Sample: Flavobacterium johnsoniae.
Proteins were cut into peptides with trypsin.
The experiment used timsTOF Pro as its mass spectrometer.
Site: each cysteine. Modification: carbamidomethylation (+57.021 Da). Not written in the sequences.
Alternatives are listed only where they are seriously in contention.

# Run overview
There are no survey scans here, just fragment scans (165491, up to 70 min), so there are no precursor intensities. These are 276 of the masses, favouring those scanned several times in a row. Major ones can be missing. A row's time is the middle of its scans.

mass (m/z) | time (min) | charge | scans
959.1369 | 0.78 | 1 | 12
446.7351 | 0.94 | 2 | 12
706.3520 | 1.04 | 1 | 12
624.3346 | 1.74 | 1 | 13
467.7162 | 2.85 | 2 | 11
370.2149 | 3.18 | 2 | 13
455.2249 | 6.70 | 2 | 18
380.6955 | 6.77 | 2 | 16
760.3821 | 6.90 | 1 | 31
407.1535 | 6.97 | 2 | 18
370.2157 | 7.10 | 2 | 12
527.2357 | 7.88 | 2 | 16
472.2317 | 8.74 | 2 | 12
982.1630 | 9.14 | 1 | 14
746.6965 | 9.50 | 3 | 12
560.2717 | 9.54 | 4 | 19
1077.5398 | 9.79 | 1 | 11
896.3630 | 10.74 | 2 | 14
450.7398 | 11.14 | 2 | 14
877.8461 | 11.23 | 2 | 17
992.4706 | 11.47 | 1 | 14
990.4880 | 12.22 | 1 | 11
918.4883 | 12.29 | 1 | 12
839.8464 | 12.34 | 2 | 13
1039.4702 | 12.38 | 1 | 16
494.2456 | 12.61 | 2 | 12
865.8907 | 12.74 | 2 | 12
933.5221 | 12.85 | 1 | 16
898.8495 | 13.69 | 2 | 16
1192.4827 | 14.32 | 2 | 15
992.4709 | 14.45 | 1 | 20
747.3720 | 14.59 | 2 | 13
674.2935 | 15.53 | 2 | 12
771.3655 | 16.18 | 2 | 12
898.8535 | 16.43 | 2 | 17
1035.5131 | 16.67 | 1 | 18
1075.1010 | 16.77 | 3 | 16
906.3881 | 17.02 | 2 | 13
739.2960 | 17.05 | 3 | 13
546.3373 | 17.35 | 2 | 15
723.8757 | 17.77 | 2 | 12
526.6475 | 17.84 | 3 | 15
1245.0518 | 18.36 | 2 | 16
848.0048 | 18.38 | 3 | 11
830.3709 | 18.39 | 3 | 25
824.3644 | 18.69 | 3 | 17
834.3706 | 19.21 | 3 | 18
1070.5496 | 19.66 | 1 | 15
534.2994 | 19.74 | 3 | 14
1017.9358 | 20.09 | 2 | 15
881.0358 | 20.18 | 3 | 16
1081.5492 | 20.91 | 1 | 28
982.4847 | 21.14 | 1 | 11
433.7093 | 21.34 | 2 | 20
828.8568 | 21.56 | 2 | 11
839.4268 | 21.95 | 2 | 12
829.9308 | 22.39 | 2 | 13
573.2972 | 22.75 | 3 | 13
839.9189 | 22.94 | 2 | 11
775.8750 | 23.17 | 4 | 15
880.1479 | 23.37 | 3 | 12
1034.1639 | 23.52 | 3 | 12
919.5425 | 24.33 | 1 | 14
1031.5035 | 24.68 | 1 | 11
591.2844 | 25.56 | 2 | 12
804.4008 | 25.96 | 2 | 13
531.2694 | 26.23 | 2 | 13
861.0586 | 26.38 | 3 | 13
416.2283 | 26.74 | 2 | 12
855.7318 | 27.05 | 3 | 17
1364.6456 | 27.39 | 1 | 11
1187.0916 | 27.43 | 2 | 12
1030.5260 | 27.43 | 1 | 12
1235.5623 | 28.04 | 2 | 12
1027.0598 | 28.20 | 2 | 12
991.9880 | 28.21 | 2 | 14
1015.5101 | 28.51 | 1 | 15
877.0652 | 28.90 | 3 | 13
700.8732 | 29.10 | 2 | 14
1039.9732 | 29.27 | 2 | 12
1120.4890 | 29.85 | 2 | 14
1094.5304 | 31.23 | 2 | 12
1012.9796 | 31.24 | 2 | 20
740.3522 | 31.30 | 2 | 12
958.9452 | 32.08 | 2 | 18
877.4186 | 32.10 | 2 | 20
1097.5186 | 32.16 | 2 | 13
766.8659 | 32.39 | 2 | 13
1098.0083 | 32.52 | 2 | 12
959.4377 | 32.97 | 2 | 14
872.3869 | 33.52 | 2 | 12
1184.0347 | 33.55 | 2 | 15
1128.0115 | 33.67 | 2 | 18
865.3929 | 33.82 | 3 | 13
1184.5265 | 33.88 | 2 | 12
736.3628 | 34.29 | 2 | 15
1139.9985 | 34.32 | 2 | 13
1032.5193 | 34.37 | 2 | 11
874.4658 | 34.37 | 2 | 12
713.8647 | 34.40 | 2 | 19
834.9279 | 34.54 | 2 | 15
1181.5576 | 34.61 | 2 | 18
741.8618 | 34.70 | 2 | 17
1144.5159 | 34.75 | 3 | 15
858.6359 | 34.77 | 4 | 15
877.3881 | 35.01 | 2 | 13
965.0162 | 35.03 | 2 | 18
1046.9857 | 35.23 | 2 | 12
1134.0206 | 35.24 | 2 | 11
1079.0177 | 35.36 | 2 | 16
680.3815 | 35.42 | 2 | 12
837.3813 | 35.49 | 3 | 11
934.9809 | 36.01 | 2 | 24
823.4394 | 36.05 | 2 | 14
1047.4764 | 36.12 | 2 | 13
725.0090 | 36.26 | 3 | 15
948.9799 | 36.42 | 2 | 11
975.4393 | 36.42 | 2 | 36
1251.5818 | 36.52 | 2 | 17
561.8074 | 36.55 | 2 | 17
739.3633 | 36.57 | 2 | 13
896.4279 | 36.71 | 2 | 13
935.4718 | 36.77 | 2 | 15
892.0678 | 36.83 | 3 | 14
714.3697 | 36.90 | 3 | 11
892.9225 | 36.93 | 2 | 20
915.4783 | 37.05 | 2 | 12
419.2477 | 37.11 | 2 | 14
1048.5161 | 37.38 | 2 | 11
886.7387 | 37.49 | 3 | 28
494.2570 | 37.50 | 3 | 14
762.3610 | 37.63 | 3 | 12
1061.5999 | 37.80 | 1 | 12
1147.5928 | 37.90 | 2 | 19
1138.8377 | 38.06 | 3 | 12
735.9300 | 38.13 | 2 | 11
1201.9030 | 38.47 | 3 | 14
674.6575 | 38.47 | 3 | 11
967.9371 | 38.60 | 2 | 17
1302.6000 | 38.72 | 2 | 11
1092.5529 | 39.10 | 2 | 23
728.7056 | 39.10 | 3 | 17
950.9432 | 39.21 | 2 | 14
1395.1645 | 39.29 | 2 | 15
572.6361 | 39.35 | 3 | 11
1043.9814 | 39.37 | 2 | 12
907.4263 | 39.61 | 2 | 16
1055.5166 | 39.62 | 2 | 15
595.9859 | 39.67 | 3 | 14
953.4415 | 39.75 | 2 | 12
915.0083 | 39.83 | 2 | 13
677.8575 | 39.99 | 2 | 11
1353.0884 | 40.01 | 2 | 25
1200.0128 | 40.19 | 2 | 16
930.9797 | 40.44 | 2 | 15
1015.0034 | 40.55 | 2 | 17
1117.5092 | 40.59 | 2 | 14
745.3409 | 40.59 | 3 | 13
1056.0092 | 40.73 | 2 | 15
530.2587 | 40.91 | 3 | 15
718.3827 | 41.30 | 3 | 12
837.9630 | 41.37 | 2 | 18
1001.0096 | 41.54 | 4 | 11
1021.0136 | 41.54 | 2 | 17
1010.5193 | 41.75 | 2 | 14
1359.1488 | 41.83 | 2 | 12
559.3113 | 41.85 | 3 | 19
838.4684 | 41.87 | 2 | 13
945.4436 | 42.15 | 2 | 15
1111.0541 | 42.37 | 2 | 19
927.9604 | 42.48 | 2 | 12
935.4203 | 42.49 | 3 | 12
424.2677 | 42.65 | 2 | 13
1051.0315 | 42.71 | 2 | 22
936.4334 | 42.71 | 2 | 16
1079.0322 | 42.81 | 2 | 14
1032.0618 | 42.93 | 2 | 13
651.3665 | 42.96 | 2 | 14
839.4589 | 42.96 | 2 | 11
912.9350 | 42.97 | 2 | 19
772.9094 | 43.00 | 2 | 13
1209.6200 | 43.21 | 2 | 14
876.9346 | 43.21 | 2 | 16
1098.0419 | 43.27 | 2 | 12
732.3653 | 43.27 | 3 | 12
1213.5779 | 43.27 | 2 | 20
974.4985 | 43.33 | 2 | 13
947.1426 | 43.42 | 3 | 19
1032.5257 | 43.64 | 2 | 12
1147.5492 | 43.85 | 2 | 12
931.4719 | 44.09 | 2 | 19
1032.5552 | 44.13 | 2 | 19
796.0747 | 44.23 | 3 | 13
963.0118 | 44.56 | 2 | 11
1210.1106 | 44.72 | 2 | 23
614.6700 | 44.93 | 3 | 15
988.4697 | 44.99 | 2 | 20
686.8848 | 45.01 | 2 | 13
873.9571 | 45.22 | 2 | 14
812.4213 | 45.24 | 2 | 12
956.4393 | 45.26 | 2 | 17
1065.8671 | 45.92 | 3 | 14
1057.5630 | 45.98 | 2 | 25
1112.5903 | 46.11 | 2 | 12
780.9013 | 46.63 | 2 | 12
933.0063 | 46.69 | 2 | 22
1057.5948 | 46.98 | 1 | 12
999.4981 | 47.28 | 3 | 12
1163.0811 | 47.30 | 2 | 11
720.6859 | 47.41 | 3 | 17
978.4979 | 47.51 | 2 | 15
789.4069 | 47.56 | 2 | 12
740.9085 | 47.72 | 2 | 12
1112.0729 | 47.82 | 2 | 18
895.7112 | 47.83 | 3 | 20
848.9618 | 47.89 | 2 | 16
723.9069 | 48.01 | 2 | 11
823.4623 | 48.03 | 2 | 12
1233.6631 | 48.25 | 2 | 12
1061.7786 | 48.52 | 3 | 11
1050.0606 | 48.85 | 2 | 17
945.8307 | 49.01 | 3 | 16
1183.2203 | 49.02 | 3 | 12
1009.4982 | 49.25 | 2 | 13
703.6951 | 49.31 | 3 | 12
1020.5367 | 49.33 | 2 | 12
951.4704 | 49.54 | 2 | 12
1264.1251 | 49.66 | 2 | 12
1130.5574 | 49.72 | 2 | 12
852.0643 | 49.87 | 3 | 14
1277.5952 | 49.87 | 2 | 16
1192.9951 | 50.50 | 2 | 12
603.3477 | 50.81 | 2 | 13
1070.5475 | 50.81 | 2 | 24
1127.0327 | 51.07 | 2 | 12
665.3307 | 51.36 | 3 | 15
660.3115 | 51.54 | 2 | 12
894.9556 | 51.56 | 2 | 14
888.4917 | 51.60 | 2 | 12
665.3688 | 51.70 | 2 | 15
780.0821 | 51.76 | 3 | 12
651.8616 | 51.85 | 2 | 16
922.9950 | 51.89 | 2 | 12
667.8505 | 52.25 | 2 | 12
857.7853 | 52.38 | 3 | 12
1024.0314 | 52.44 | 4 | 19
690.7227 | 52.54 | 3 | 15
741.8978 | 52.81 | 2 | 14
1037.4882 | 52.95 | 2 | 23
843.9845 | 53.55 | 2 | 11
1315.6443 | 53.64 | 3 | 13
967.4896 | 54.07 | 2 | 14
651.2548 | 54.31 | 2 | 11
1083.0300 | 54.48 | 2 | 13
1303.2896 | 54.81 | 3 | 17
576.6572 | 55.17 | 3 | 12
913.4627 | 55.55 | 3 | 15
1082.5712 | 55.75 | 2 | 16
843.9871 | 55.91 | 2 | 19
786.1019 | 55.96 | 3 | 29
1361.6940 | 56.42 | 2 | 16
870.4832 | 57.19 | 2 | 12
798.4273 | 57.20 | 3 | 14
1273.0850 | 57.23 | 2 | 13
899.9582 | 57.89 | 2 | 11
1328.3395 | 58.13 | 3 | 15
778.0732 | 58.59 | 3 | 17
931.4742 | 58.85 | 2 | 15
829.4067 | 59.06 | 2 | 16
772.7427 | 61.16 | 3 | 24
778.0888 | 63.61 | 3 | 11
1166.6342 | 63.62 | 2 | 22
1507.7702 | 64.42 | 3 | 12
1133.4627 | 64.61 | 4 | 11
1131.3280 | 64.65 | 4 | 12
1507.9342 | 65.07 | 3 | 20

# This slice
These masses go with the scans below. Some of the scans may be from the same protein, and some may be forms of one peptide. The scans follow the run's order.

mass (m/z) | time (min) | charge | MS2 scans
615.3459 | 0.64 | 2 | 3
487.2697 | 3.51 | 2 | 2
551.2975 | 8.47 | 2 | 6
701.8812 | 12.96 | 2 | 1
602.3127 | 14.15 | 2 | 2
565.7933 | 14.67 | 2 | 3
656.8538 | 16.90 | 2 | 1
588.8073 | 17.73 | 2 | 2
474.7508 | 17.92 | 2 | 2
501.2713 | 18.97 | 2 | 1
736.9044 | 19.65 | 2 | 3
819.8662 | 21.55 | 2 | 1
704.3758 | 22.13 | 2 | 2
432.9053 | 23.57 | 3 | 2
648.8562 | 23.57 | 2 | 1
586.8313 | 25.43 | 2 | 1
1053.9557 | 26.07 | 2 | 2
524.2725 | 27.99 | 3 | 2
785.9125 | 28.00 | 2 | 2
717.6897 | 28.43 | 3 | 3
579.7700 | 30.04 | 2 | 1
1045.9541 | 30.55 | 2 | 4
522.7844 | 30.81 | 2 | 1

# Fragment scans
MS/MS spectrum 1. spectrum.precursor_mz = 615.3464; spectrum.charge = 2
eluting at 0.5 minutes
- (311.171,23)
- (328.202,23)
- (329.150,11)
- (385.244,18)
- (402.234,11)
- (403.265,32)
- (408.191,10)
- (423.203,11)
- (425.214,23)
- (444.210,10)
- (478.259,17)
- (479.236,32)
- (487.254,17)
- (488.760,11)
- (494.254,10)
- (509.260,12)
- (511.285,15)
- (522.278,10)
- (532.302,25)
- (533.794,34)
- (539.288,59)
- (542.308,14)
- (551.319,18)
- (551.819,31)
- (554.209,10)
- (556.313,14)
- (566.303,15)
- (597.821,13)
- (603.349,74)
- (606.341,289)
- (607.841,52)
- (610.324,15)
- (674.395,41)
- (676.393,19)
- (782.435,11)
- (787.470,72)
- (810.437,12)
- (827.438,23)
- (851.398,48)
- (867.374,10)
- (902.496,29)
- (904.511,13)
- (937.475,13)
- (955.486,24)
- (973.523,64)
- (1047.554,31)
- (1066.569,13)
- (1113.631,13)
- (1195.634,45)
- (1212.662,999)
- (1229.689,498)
Ions assigned:
311.17	b3-NH3
328.20	b3
403.27	y3
425.21	b4-H2O
478.26	y9-H2O++
532.30	y4
539.29	b5-NH3
542.31	y10-H2O++
551.32	y10++
556.31	b5
603.35	y5
606.34	precursor-H2O++
610.32	b6-NH3
674.40	y6
787.47	y7
827.44	b8
902.50	y8
937.48	b9-H2O
955.49	b9
973.52	y9
1066.57	b10-NH3
1229.69	precursor
Matches:
* QKADLAAEQKK [near certain, 99%]

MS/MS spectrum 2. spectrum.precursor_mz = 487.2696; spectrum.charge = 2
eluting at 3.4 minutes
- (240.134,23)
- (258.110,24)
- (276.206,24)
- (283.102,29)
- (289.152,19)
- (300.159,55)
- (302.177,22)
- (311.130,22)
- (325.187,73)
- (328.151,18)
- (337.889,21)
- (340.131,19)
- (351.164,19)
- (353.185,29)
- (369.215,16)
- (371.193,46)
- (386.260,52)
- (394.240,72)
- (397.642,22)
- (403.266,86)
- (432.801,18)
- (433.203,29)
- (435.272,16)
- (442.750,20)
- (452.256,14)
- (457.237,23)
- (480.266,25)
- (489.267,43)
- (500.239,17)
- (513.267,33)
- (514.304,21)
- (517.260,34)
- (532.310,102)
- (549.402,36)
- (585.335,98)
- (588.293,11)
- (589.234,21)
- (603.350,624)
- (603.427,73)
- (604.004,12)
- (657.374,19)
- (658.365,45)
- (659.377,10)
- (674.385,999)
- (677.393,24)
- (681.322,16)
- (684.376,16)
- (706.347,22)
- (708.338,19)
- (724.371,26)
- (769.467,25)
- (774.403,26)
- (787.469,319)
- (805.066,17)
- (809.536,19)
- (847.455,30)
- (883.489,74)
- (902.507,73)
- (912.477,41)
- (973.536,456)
Compared with scan 1, the neutral mass is about 256.15 Da lighter. Shared peaks include that scan's y3, y4, y5, y6, y7 and y8. Moved by the same mass: that scan's b5 to 300.16 (b3 here).
Ions assigned:
258.11	internal EQ
300.16	b3
302.18	y5++
353.19	b4-H2O
371.19	b4
394.24	y7++
403.27	y3
442.75	y8-H2O++
514.30	y4-H2O
532.31	y4
585.34	y5-H2O
603.35	y5
674.39	y6
681.32	b7-H2O
769.47	y7-H2O
787.47	y7
902.51	y8
973.54	precursor
Matches:
* ADLAAEQKK [near certain, 99%]

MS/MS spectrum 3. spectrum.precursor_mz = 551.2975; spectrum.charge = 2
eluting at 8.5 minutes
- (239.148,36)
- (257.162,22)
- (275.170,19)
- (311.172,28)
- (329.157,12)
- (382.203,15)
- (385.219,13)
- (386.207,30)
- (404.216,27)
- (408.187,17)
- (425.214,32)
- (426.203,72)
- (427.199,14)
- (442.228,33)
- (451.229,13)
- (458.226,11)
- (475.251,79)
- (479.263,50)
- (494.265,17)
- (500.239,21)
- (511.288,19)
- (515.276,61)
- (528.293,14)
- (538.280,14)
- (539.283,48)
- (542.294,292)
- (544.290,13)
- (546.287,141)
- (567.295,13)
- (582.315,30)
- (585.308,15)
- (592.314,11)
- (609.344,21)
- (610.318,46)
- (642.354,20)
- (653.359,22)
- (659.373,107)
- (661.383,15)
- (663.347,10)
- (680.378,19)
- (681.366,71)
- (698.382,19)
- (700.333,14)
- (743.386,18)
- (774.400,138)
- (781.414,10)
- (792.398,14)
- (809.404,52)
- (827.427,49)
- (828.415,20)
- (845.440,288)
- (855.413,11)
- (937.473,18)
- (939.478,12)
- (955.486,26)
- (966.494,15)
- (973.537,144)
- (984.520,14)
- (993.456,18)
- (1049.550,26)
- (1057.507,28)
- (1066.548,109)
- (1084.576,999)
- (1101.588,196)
Relative to scan 1, this peptide measures about 128.10 Da lighter. Recurring here: scan 1's b8 and b9. Shifted by that mass: scan 1's y3 to 275.17 (y2 here), y5 to 475.25 (y4 here), y6 to 546.29 (y5 here), y7 to 659.37 (y6 here), y8 to 774.40 (y7 here).
Ions assigned:
239.15	b2-H2O
257.16	b2
275.17	y2
311.17	b3-NH3
386.21	y3-H2O
404.22	y3
425.21	b4-H2O
426.20	b4-NH3
458.23	y4-NH3
475.25	y4
539.28	b5-NH3
542.29	precursor-H2O++
546.29	y5
609.34	b6-H2O
610.32	b6-NH3
642.35	y6-NH3
659.37	y6
680.38	b7-H2O
681.37	b7-NH3
698.38	b7
774.40	y7
809.40	b8-H2O
827.43	b8
828.42	y8-NH3
845.44	y8
937.47	b9-H2O
955.49	b9
973.54	y9
1101.59	precursor
Matches:
* QKADLAAEQK [near certain, 99%]

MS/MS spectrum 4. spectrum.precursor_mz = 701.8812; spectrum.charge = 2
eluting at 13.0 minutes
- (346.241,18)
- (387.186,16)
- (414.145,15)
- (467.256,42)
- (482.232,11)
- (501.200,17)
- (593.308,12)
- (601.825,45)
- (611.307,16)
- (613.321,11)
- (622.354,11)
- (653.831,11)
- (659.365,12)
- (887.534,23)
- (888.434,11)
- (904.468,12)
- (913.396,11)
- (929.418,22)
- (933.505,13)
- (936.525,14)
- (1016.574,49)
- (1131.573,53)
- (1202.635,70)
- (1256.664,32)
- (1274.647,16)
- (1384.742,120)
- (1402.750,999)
Ions assigned:
346.24	y3
387.19	b4
593.31	b11++
601.83	y11++
887.53	y8
929.42	b9
1016.57	y9
1202.64	y11
1256.66	b12
1402.75	precursor
Matches:
* SIADENADLKKAK [near certain, 99%]

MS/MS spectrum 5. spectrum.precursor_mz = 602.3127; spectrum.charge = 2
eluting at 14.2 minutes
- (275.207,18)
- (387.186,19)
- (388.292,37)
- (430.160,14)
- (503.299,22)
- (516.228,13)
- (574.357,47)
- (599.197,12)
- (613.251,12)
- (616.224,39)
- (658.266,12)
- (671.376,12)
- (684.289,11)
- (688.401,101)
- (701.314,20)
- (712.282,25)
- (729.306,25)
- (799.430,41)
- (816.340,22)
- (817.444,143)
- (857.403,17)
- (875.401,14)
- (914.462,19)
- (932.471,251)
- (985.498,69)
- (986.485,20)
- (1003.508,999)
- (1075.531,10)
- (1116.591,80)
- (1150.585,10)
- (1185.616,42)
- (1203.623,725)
Relative to scan 4, the neutral mass is about 199.14 Da lighter. Shared peaks include scan 4's b4. Moved by the same mass: scan 4's y8 to 688.40 (y6 here), y9 to 817.44 (y7 here), y11 to 1003.51 (y9 here).
Ions assigned:
275.21	y2
387.19	b4
388.29	y3
430.16	internal ADEN
516.23	b5
574.36	y5
613.25	b6-NH3
671.38	y6-NH3
684.29	b7-NH3
688.40	y6
701.31	b7
799.43	y7-H2O
816.34	b8
817.44	y7
914.46	y8-H2O
932.47	y8
985.50	y9-H2O
986.49	y9-NH3
1003.51	y9
1116.59	y10
1203.62	precursor
Matches:
* SIADENADLKK [near certain, 99%]

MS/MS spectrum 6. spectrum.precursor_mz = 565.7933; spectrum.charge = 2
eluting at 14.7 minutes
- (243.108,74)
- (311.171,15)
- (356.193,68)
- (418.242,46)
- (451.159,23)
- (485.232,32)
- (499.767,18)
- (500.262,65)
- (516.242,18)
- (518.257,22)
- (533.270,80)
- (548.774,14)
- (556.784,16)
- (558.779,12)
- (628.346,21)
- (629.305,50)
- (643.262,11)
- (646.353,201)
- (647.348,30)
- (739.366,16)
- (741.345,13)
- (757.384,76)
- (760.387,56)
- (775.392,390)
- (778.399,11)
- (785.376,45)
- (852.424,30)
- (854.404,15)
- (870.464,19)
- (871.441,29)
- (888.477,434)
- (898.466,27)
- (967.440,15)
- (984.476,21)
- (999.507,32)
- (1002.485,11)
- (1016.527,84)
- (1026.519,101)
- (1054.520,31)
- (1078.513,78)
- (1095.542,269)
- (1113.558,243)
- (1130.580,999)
Ions assigned:
243.11	b2
356.19	b3
418.24	y3
485.23	b4
499.77	y8-H2O++
500.26	y8-NH3++
516.24	y4-NH3
533.27	y4
556.78	precursor-H2O++
628.35	y5-H2O
646.35	y5
757.38	y6-H2O
775.39	y6
852.42	b7-NH3
870.46	y7-H2O
871.44	y7-NH3
888.48	y7
967.44	b8-NH3
984.48	b8
999.51	y8-NH3
1016.53	y8
1130.58	precursor
Matches:
* NQLELDRDK [near certain, 99%]

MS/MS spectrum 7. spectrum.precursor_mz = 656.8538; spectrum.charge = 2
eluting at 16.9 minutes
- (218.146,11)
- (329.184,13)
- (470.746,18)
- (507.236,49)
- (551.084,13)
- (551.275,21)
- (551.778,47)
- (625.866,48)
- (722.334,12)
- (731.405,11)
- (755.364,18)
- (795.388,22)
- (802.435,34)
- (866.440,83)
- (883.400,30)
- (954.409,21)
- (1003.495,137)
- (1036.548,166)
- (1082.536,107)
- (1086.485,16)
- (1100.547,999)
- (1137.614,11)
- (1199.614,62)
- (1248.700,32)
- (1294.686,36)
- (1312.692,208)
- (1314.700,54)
Ions assigned:
218.15	y2
329.18	y3-H2O
795.39	y7
802.44	y8-CH4SO
866.44	y8
1003.50	y9
1036.55	y10-CH4SO
1082.54	y10-H2O
1100.55	y10
1199.61	y11
1312.69	precursor
Matches:
* IVPHATM[Oxidation]SIEAK [near certain, 99%]

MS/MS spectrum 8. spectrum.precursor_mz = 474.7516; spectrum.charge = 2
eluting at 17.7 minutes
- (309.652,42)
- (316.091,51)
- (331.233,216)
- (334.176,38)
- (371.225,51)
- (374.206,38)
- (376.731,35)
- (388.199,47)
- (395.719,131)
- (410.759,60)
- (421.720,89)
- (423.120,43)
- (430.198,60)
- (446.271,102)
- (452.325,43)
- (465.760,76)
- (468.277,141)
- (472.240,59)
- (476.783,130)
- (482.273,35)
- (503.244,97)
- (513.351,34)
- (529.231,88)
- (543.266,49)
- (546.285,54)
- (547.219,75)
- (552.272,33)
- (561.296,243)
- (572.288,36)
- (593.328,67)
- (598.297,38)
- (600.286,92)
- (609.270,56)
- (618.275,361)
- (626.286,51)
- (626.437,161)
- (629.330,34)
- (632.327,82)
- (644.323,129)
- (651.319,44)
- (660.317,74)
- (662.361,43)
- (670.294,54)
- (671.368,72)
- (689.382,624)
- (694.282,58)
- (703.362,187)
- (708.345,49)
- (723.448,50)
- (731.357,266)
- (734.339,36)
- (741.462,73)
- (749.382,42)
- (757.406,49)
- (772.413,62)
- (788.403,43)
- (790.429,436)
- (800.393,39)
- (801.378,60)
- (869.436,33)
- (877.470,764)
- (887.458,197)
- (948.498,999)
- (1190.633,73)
Ions assigned:
331.23	y3
395.72	y7++
472.24	internal KDDL
503.24	b5
561.30	y5
618.28	b6
671.37	y6-H2O
689.38	y6
703.36	a7
731.36	b7
772.41	y7-H2O
790.43	y7
877.47	y8
948.50	precursor
Matches:
* ASTKDDLAK [near certain, 99%]

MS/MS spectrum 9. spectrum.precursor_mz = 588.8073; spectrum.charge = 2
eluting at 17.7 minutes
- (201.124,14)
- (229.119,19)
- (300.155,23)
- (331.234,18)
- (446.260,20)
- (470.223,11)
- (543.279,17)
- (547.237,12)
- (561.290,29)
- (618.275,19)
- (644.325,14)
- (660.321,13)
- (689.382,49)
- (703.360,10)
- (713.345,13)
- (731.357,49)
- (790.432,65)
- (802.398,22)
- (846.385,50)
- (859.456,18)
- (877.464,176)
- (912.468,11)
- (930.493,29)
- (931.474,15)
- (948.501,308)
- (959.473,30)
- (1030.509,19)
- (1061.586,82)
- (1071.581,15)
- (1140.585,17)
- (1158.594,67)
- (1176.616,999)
Compared with scan 8, the neutral mass is about 228.11 Da heavier. Shared peaks include scan 8's y3, y5, y6, y7 and y8. Shifted by that mass: scan 8's b5 to 731.36 (b7 here), b6 to 846.39 (b8 here), b7 to 959.47 (b9 here).
Ions assigned:
201.12	a2
229.12	b2
300.16	b3
331.23	y3
446.26	y4
470.22	b5-H2O
543.28	y5-H2O
561.29	y5
689.38	y6
703.36	a7
713.35	b7-H2O
731.36	b7
790.43	y7
846.39	b8
859.46	y8-H2O
877.46	y8
930.49	y9-H2O
931.47	y9-NH3
948.50	y9
959.47	b9
1030.51	b10
1061.59	y10
1176.62	precursor
Matches:
* DLASTKDDLAK [near certain, 99%]

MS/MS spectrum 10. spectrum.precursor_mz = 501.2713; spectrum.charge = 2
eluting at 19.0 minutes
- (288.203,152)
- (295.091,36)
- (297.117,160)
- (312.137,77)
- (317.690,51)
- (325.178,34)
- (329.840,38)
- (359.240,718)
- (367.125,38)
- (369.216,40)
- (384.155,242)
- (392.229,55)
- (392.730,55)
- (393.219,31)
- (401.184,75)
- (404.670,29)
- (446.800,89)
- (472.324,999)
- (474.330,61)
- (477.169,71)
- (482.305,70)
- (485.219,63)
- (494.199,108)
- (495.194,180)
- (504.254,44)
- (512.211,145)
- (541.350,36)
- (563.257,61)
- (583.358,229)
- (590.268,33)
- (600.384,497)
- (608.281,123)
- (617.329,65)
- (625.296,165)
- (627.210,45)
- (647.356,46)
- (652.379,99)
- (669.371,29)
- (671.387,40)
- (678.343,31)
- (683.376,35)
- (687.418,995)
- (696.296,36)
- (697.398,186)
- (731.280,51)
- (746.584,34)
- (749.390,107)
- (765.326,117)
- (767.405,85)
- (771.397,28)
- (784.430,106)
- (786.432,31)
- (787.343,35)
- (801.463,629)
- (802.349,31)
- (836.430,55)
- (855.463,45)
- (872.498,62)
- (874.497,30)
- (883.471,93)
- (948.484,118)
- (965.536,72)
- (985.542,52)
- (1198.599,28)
Ions assigned:
288.20	y2
297.12	b3-H2O
359.24	y3
384.16	b4-H2O
392.23	y7-H2O++
392.73	y7-H2O++ M+1
472.32	y4
512.21	b5-H2O
583.36	y5-NH3
600.38	y5
625.30	b6-H2O
687.42	y6
784.43	y7-NH3
801.46	y7
855.46	y8-NH3
872.50	y8
Matches:
* EANSQLAIR [near certain, 99%]

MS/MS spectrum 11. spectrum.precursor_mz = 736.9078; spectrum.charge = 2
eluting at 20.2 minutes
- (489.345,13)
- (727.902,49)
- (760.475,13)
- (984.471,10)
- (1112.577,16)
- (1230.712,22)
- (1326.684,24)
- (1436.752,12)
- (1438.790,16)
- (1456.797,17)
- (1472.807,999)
Compared with scan 6, this peptide measures about 342.23 Da heavier. The peaks in common include that scan's b8. Shifted by that mass: that scan's y3 to 760.48 (y6 here), y7 to 1230.71 (y10 here).
Ions assigned:
489.35	y4
727.90	precursor-H2O++
760.48	y6
984.47	b8
1112.58	b9
1230.71	y10
1326.68	b11
1472.81	precursor
Matches:
* NQLELDRDKLTK [very likely, 90%]

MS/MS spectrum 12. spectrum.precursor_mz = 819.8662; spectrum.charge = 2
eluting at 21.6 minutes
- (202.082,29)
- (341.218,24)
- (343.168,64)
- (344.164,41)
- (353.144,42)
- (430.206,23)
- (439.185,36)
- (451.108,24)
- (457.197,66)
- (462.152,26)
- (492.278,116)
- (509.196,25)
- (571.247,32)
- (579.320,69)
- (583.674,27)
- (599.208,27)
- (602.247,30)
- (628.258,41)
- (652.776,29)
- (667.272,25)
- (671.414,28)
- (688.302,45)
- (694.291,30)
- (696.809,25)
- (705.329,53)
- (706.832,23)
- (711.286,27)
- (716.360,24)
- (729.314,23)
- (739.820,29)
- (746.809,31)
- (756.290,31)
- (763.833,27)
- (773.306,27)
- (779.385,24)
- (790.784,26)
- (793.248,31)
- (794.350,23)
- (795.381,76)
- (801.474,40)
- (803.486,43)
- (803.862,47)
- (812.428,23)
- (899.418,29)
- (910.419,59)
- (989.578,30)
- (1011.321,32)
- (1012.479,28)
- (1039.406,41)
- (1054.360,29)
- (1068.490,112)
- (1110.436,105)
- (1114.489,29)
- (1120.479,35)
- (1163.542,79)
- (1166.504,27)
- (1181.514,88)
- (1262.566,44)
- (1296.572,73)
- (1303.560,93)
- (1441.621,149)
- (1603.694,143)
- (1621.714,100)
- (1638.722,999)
Ions assigned:
202.08	a2
343.17	b3
439.19	b4-H2O
457.20	b4
492.28	y4
571.25	b5
579.32	y5
628.26	b6
696.81	y13-NH3++
705.33	y13++
729.31	b7
795.38	y7
910.42	y8
1068.49	y10
1296.57	y12
1638.72	precursor
Matches:
* NDLNNGTDDTSPTFK [near certain, 99%]

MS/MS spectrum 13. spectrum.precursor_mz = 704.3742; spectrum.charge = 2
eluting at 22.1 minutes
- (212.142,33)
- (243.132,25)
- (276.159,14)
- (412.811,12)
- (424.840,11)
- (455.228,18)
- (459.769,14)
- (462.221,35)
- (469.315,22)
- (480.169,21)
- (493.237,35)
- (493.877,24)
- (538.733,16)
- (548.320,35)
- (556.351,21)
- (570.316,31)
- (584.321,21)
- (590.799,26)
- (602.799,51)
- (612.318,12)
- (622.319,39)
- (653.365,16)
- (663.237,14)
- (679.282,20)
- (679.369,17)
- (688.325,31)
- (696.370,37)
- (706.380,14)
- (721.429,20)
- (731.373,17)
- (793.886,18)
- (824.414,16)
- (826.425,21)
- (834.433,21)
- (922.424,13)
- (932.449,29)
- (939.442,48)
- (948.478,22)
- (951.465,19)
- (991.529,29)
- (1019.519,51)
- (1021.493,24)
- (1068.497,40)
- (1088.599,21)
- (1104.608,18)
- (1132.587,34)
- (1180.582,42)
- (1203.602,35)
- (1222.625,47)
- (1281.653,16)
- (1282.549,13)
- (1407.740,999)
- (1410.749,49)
Ions assigned:
276.16	y2
469.32	b4
590.80	y10++
622.32	b11-H2O++
653.37	b6-H2O
824.41	y7
834.43	b7
922.42	y8-NH3
939.44	y8
948.48	b8
1019.52	b9
1104.61	a10
1132.59	b10
1180.58	y10
1407.74	precursor
Matches:
* KVLQDSYNALEK [near certain, 99%]

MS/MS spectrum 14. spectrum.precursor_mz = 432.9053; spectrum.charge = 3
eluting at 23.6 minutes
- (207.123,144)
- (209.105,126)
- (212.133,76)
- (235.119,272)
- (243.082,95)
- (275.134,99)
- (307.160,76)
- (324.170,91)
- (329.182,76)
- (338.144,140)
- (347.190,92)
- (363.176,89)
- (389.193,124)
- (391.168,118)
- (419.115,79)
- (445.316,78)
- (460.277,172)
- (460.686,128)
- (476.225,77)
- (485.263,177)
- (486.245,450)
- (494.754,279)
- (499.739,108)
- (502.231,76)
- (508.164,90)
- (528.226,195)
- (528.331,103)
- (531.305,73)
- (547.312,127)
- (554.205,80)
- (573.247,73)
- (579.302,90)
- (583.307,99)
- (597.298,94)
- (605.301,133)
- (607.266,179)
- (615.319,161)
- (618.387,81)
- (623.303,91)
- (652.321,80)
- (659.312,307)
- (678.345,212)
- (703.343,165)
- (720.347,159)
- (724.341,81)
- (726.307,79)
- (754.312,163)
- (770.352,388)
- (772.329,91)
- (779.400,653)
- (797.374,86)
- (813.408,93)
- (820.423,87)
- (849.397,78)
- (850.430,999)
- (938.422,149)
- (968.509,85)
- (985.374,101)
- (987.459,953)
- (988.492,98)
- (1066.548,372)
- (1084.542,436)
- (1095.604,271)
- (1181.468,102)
Against scan 7, the neutral mass is about 16.00 Da lighter. Moved by the same mass: scan 7's y7 to 779.40, y8 to 850.43, y10 to 1084.54.
Ions assigned:
329.18	y3-H2O
347.19	y3
460.28	y4
547.31	y5
583.31	y11-H2O++
678.35	y6
779.40	y7
850.43	y8
1066.55	y10-H2O
1084.54	y10
Matches:
* IVPHATMSIEAK [near certain, 99%]

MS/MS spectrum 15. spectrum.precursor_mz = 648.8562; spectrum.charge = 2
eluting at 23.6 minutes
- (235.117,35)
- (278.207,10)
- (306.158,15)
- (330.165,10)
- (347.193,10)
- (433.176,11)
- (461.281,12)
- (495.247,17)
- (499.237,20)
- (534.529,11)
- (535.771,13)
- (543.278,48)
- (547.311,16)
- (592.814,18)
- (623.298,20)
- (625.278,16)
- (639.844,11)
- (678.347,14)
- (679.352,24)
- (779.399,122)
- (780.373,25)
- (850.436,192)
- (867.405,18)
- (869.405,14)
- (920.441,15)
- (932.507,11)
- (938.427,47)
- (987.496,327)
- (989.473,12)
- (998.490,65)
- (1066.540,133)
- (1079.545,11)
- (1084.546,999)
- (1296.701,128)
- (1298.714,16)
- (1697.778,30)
Same neutral mass as scan 14, in a different charge state and at about the same time. Shared peaks include that scan's y3, y5, y6, y7, y8 and y10.
Ions assigned:
235.12	internal PH
306.16	internal PHA
330.17	y3-NH3
347.19	y3
547.31	y5
625.28	internal PHATMS
639.84	precursor-H2O++
678.35	y6
779.40	y7
850.44	y8
932.51	b9-H2O
987.50	y9
1066.54	y10-H2O
1084.55	y10
1296.70	precursor
Matches:
* IVPHATMSIEAK [near certain, 99%]

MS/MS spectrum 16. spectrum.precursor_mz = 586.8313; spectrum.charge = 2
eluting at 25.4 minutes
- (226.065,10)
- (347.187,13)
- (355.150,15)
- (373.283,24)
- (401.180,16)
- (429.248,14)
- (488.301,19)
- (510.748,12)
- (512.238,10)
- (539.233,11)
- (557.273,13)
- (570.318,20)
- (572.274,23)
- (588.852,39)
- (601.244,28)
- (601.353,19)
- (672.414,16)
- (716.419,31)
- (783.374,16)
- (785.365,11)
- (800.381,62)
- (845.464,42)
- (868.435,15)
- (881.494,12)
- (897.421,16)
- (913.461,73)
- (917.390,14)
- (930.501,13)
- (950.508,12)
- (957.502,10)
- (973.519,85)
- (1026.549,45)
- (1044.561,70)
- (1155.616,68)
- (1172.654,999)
Ions assigned:
373.28	y3
488.30	y4
572.27	b5
716.42	y6
800.38	b7
845.46	y7
913.46	b8
973.52	y8
1026.55	b9
1044.56	y9
1172.65	precursor
Matches:
* KAQEDLDLIK [near certain, 99%]

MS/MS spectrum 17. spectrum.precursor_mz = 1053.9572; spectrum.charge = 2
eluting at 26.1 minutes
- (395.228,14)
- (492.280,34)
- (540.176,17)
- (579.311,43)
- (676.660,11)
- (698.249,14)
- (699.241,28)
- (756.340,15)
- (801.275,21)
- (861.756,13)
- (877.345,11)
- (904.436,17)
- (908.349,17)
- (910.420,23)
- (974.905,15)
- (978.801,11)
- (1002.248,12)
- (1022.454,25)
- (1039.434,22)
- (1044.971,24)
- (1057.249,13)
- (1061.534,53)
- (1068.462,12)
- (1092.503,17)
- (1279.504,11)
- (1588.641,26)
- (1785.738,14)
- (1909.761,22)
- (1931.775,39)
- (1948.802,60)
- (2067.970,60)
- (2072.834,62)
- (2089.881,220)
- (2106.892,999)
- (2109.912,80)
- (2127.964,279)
Against scan 12, the neutral mass is about 468.18 Da heavier. The peaks in common include that scan's y4, y5 and y8. Moved by the same mass: that scan's b5 to 1039.43 (b9 here).
Ions assigned:
395.23	y3
492.28	y4
579.31	y5
698.25	b6
908.35	b8-NH3
910.42	y8
974.91	y17++
1039.43	b9
1785.74	y16
1931.78	y17-NH3
1948.80	y17
2106.89	precursor
Matches:
* SAYM[Oxidation]NDLNNGTDDTSPTFK [very likely, 90%]

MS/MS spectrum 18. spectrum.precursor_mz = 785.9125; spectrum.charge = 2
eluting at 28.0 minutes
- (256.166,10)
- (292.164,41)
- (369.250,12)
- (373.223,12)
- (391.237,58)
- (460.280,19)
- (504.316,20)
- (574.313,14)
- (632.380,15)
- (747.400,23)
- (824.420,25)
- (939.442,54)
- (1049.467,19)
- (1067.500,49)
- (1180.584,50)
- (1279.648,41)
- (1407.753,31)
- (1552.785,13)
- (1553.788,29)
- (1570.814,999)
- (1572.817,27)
Against scan 13, this peptide measures about 163.08 Da heavier. Shared peaks include scan 13's y7, y8 and y10. Moved by the same mass: scan 13's b4 to 632.38 (b5 here).
Ions assigned:
292.16	b2
373.22	b3-H2O
391.24	b3
460.28	y4
504.32	b4
574.31	y5
632.38	b5
747.40	b6
824.42	y7
939.44	y8
1067.50	y9
1180.58	y10
1279.65	y11
1407.75	y12
1570.81	precursor
Matches:
* YKVLQDSYNALEK [near certain, 99%]

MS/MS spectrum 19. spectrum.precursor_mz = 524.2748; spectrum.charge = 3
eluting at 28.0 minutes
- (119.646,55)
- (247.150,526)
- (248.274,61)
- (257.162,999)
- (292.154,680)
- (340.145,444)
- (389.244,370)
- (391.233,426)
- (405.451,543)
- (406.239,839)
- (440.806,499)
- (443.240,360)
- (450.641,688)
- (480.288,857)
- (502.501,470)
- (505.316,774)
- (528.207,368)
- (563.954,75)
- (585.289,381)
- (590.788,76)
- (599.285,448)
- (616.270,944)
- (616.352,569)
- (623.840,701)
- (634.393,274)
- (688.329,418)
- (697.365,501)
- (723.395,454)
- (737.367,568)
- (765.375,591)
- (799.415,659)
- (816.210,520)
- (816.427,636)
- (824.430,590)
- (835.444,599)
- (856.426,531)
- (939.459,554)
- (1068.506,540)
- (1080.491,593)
The same neutral mass as scan 18, at another charge and at about the same time. Shared peaks include that scan's b3, y7 and y8.
Ions assigned:
389.24	y3
391.23	b3
590.79	y10++
816.43	b7-H2O
824.43	y7
939.46	y8
Matches:
* YKVLQDSYNALEK [very likely, 90%]

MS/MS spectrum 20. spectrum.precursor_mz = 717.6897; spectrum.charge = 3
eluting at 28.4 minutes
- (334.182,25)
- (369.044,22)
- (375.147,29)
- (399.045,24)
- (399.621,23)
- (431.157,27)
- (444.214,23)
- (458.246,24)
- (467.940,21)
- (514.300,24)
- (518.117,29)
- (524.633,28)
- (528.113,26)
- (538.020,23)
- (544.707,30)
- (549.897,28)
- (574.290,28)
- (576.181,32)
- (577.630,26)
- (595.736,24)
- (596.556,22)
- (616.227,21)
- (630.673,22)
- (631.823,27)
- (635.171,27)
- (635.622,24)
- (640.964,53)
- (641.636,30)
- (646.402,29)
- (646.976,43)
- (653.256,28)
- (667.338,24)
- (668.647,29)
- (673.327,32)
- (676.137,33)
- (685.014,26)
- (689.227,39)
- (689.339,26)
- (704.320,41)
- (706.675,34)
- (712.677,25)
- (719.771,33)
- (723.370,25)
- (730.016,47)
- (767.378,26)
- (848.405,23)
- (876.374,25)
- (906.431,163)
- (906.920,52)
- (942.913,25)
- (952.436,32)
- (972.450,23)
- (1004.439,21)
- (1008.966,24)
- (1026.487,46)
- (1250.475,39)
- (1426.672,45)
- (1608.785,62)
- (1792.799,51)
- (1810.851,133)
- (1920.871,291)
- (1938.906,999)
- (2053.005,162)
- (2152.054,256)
Ions assigned:
574.29	y10++
646.98	y17+++
689.34	y6
723.37	y13++
848.41	y15++
1026.49	y18++
1608.79	y14
1792.80	y16-H2O
1810.85	y16
1920.87	y17-H2O
1938.91	y17
Matches:
* VLQDSYNALEKNSNDALEK [very likely, 90%]

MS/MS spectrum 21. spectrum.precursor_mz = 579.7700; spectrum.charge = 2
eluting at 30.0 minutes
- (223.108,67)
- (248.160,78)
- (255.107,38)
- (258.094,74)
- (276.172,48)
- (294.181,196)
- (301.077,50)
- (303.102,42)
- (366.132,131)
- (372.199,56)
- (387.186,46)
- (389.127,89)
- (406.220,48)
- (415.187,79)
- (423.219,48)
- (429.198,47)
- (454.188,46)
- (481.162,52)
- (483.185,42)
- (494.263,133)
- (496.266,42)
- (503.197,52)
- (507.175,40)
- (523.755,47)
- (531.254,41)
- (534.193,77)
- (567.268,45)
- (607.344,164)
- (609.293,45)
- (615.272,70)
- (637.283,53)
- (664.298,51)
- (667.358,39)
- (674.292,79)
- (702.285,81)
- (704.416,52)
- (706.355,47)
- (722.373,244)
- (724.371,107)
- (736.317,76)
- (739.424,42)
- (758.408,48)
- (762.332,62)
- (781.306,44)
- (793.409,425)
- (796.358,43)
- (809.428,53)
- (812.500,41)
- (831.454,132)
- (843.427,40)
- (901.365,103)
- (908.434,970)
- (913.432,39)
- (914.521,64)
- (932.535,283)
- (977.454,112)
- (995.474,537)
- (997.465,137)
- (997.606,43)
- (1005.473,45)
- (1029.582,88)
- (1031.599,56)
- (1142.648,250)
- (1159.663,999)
Ions assigned:
223.11	a2
276.17	y2-H2O
294.18	y2
366.13	b3
423.22	y3
429.20	internal DLAE
494.26	y4
534.19	b5-H2O
607.34	y5
722.37	y6
736.32	b7
793.41	y7
908.43	y8
977.45	y9-H2O
995.47	y9
Matches:
* YSDADLAEFK [near certain, 99%]

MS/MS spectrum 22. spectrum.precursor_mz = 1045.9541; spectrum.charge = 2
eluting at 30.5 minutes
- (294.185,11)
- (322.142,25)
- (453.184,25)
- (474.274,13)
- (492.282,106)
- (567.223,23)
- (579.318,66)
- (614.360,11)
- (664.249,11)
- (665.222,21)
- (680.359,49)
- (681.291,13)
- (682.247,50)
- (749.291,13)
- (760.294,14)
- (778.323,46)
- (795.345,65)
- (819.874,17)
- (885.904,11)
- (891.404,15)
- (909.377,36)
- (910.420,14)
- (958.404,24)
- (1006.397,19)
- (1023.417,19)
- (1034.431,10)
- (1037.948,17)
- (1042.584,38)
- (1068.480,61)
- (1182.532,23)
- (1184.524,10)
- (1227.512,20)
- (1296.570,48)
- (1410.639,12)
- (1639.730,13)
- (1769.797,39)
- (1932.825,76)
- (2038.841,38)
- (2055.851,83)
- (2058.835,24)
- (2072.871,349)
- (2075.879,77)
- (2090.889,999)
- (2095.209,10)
Compared with scan 17, this peptide measures about 16.01 Da lighter. Recurring here: that scan's y4, y5 and y8. Moved by the same mass: that scan's b6 to 682.25, b9 to 1023.42, y17 to 1932.83.
Ions assigned:
294.19	y2
322.14	b3
453.18	b4
474.27	y4-H2O
492.28	y4
567.22	b5
579.32	y5
664.25	b6-H2O
665.22	b6-NH3
680.36	y6
682.25	b6
778.32	b7-NH3
795.35	b7
819.87	y15++
909.38	b8
910.42	y8
958.40	y17-NH3++
1006.40	b9-NH3
1023.42	b9
1068.48	y10
1182.53	y11
1296.57	y12
1769.80	y16
1932.83	y17
2090.89	precursor
Matches:
* SAYMNDLNNGTDDTSPTFK [near certain, 99%]

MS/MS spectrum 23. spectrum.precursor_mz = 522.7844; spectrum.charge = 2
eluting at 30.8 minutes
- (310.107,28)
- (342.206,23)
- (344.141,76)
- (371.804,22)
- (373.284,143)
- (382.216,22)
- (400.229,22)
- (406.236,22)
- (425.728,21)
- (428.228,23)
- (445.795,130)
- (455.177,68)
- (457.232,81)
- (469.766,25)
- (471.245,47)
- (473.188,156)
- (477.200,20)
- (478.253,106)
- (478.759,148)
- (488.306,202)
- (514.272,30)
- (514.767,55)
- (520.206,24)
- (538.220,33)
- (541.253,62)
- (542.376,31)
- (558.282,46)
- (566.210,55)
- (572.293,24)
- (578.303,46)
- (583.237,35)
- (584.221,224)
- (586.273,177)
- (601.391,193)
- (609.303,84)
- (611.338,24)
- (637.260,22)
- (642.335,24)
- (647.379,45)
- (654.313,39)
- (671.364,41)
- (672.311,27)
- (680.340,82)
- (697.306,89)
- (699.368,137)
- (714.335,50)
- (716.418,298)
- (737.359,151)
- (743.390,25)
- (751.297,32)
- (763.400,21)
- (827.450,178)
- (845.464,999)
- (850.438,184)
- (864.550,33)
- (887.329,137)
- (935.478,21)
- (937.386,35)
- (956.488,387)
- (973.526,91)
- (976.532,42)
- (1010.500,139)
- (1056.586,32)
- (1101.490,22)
Compared with scan 16, this peptide measures about 128.09 Da lighter. The peaks in common include scan 16's y3, y4, y6, y7 and y8.
Ions assigned:
373.28	y3
457.23	internal DLDL
473.19	internal EDLD
478.25	y8-H2O++
478.76	y8-NH3++
488.31	y4
514.27	precursor-NH3++
601.39	y5
716.42	y6
827.45	y7-H2O
845.46	y7
956.49	y8-NH3
973.53	y8
Matches:
* AQEDLDLIK [near certain, 99%]

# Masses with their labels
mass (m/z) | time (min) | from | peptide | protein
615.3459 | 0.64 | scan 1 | QKADLAAEQKK | Chemotaxis protein MotB (A0A1M6PAU9)
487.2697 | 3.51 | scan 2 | ADLAAEQKK | Chemotaxis protein MotB (A0A1M6PAU9)
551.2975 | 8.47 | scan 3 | QKADLAAEQK | Chemotaxis protein MotB (A0A1M6PAU9)
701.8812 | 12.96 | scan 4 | SIADENADLKKAK | Chemotaxis protein MotB (A0A1M6PAU9)
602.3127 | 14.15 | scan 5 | SIADENADLKK | Chemotaxis protein MotB (A0A1M6PAU9)
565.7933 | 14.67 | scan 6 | NQLELDRDK | Chemotaxis protein MotB (A0A1M6PAU9)
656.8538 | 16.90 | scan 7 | IVPHATM[Oxidation]SIEAK | Transcriptional regulator, TraR/DksA family (A0A1M5S3S5)
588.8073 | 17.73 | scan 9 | DLASTKDDLAK | Chemotaxis protein MotB (A0A1M6PAU9)
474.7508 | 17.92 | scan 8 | ASTKDDLAK | Chemotaxis protein MotB (A0A1M6PAU9)
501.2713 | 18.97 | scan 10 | EANSQLAIR | Transcriptional regulator, TraR/DksA family (A0A1M5S3S5)
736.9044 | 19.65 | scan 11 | NQLELDRDKLTK | Chemotaxis protein MotB (A0A1M6PAU9)
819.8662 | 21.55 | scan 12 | NDLNNGTDDTSPTFK | Transcriptional regulator, TraR/DksA family (A0A1M5S3S5)
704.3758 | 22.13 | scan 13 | KVLQDSYNALEK | Chemotaxis protein MotB (A0A1M6PAU9)
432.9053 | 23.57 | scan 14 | IVPHATMSIEAK | Transcriptional regulator, TraR/DksA family (A0A1M5S3S5)
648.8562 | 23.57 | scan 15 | IVPHATMSIEAK | Transcriptional regulator, TraR/DksA family (A0A1M5S3S5)
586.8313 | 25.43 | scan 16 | KAQEDLDLIK | Transcriptional regulator, TraR/DksA family (A0A1M5S3S5)
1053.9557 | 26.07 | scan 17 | SAYM[Oxidation]NDLNNGTDDTSPTFK | Transcriptional regulator, TraR/DksA family (A0A1M5S3S5)
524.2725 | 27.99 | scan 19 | YKVLQDSYNALEK | Chemotaxis protein MotB (A0A1M6PAU9)
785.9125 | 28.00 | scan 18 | YKVLQDSYNALEK | Chemotaxis protein MotB (A0A1M6PAU9)
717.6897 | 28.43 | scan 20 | VLQDSYNALEKNSNDALEK | Chemotaxis protein MotB (A0A1M6PAU9)
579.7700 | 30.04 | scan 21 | YSDADLAEFK | Transcriptional regulator, TraR/DksA family (A0A1M5S3S5)
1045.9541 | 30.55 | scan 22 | SAYMNDLNNGTDDTSPTFK | Transcriptional regulator, TraR/DksA family (A0A1M5S3S5)
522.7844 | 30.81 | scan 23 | AQEDLDLIK | Transcriptional regulator, TraR/DksA family (A0A1M5S3S5)

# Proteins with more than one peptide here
- Scans 1, 2, 3, 4, 5, 6, 8, 9, 11, 13, 18, 19 and 20: 12 peptides of Chemotaxis protein MotB (SAMN05444388_10823, A0A1M6PAU9). These scans cover residues 41-108 of its 314 residues.
- Scans 7, 10, 12, 14, 15, 16, 17, 21, 22 and 23: 7 peptides of Transcriptional regulator, TraR/DksA family (SAMN05444388_109111, A0A1M5S3S5). These scans cover residues 8-17, 26-54, 66-74 and 111-122 of its 126 residues.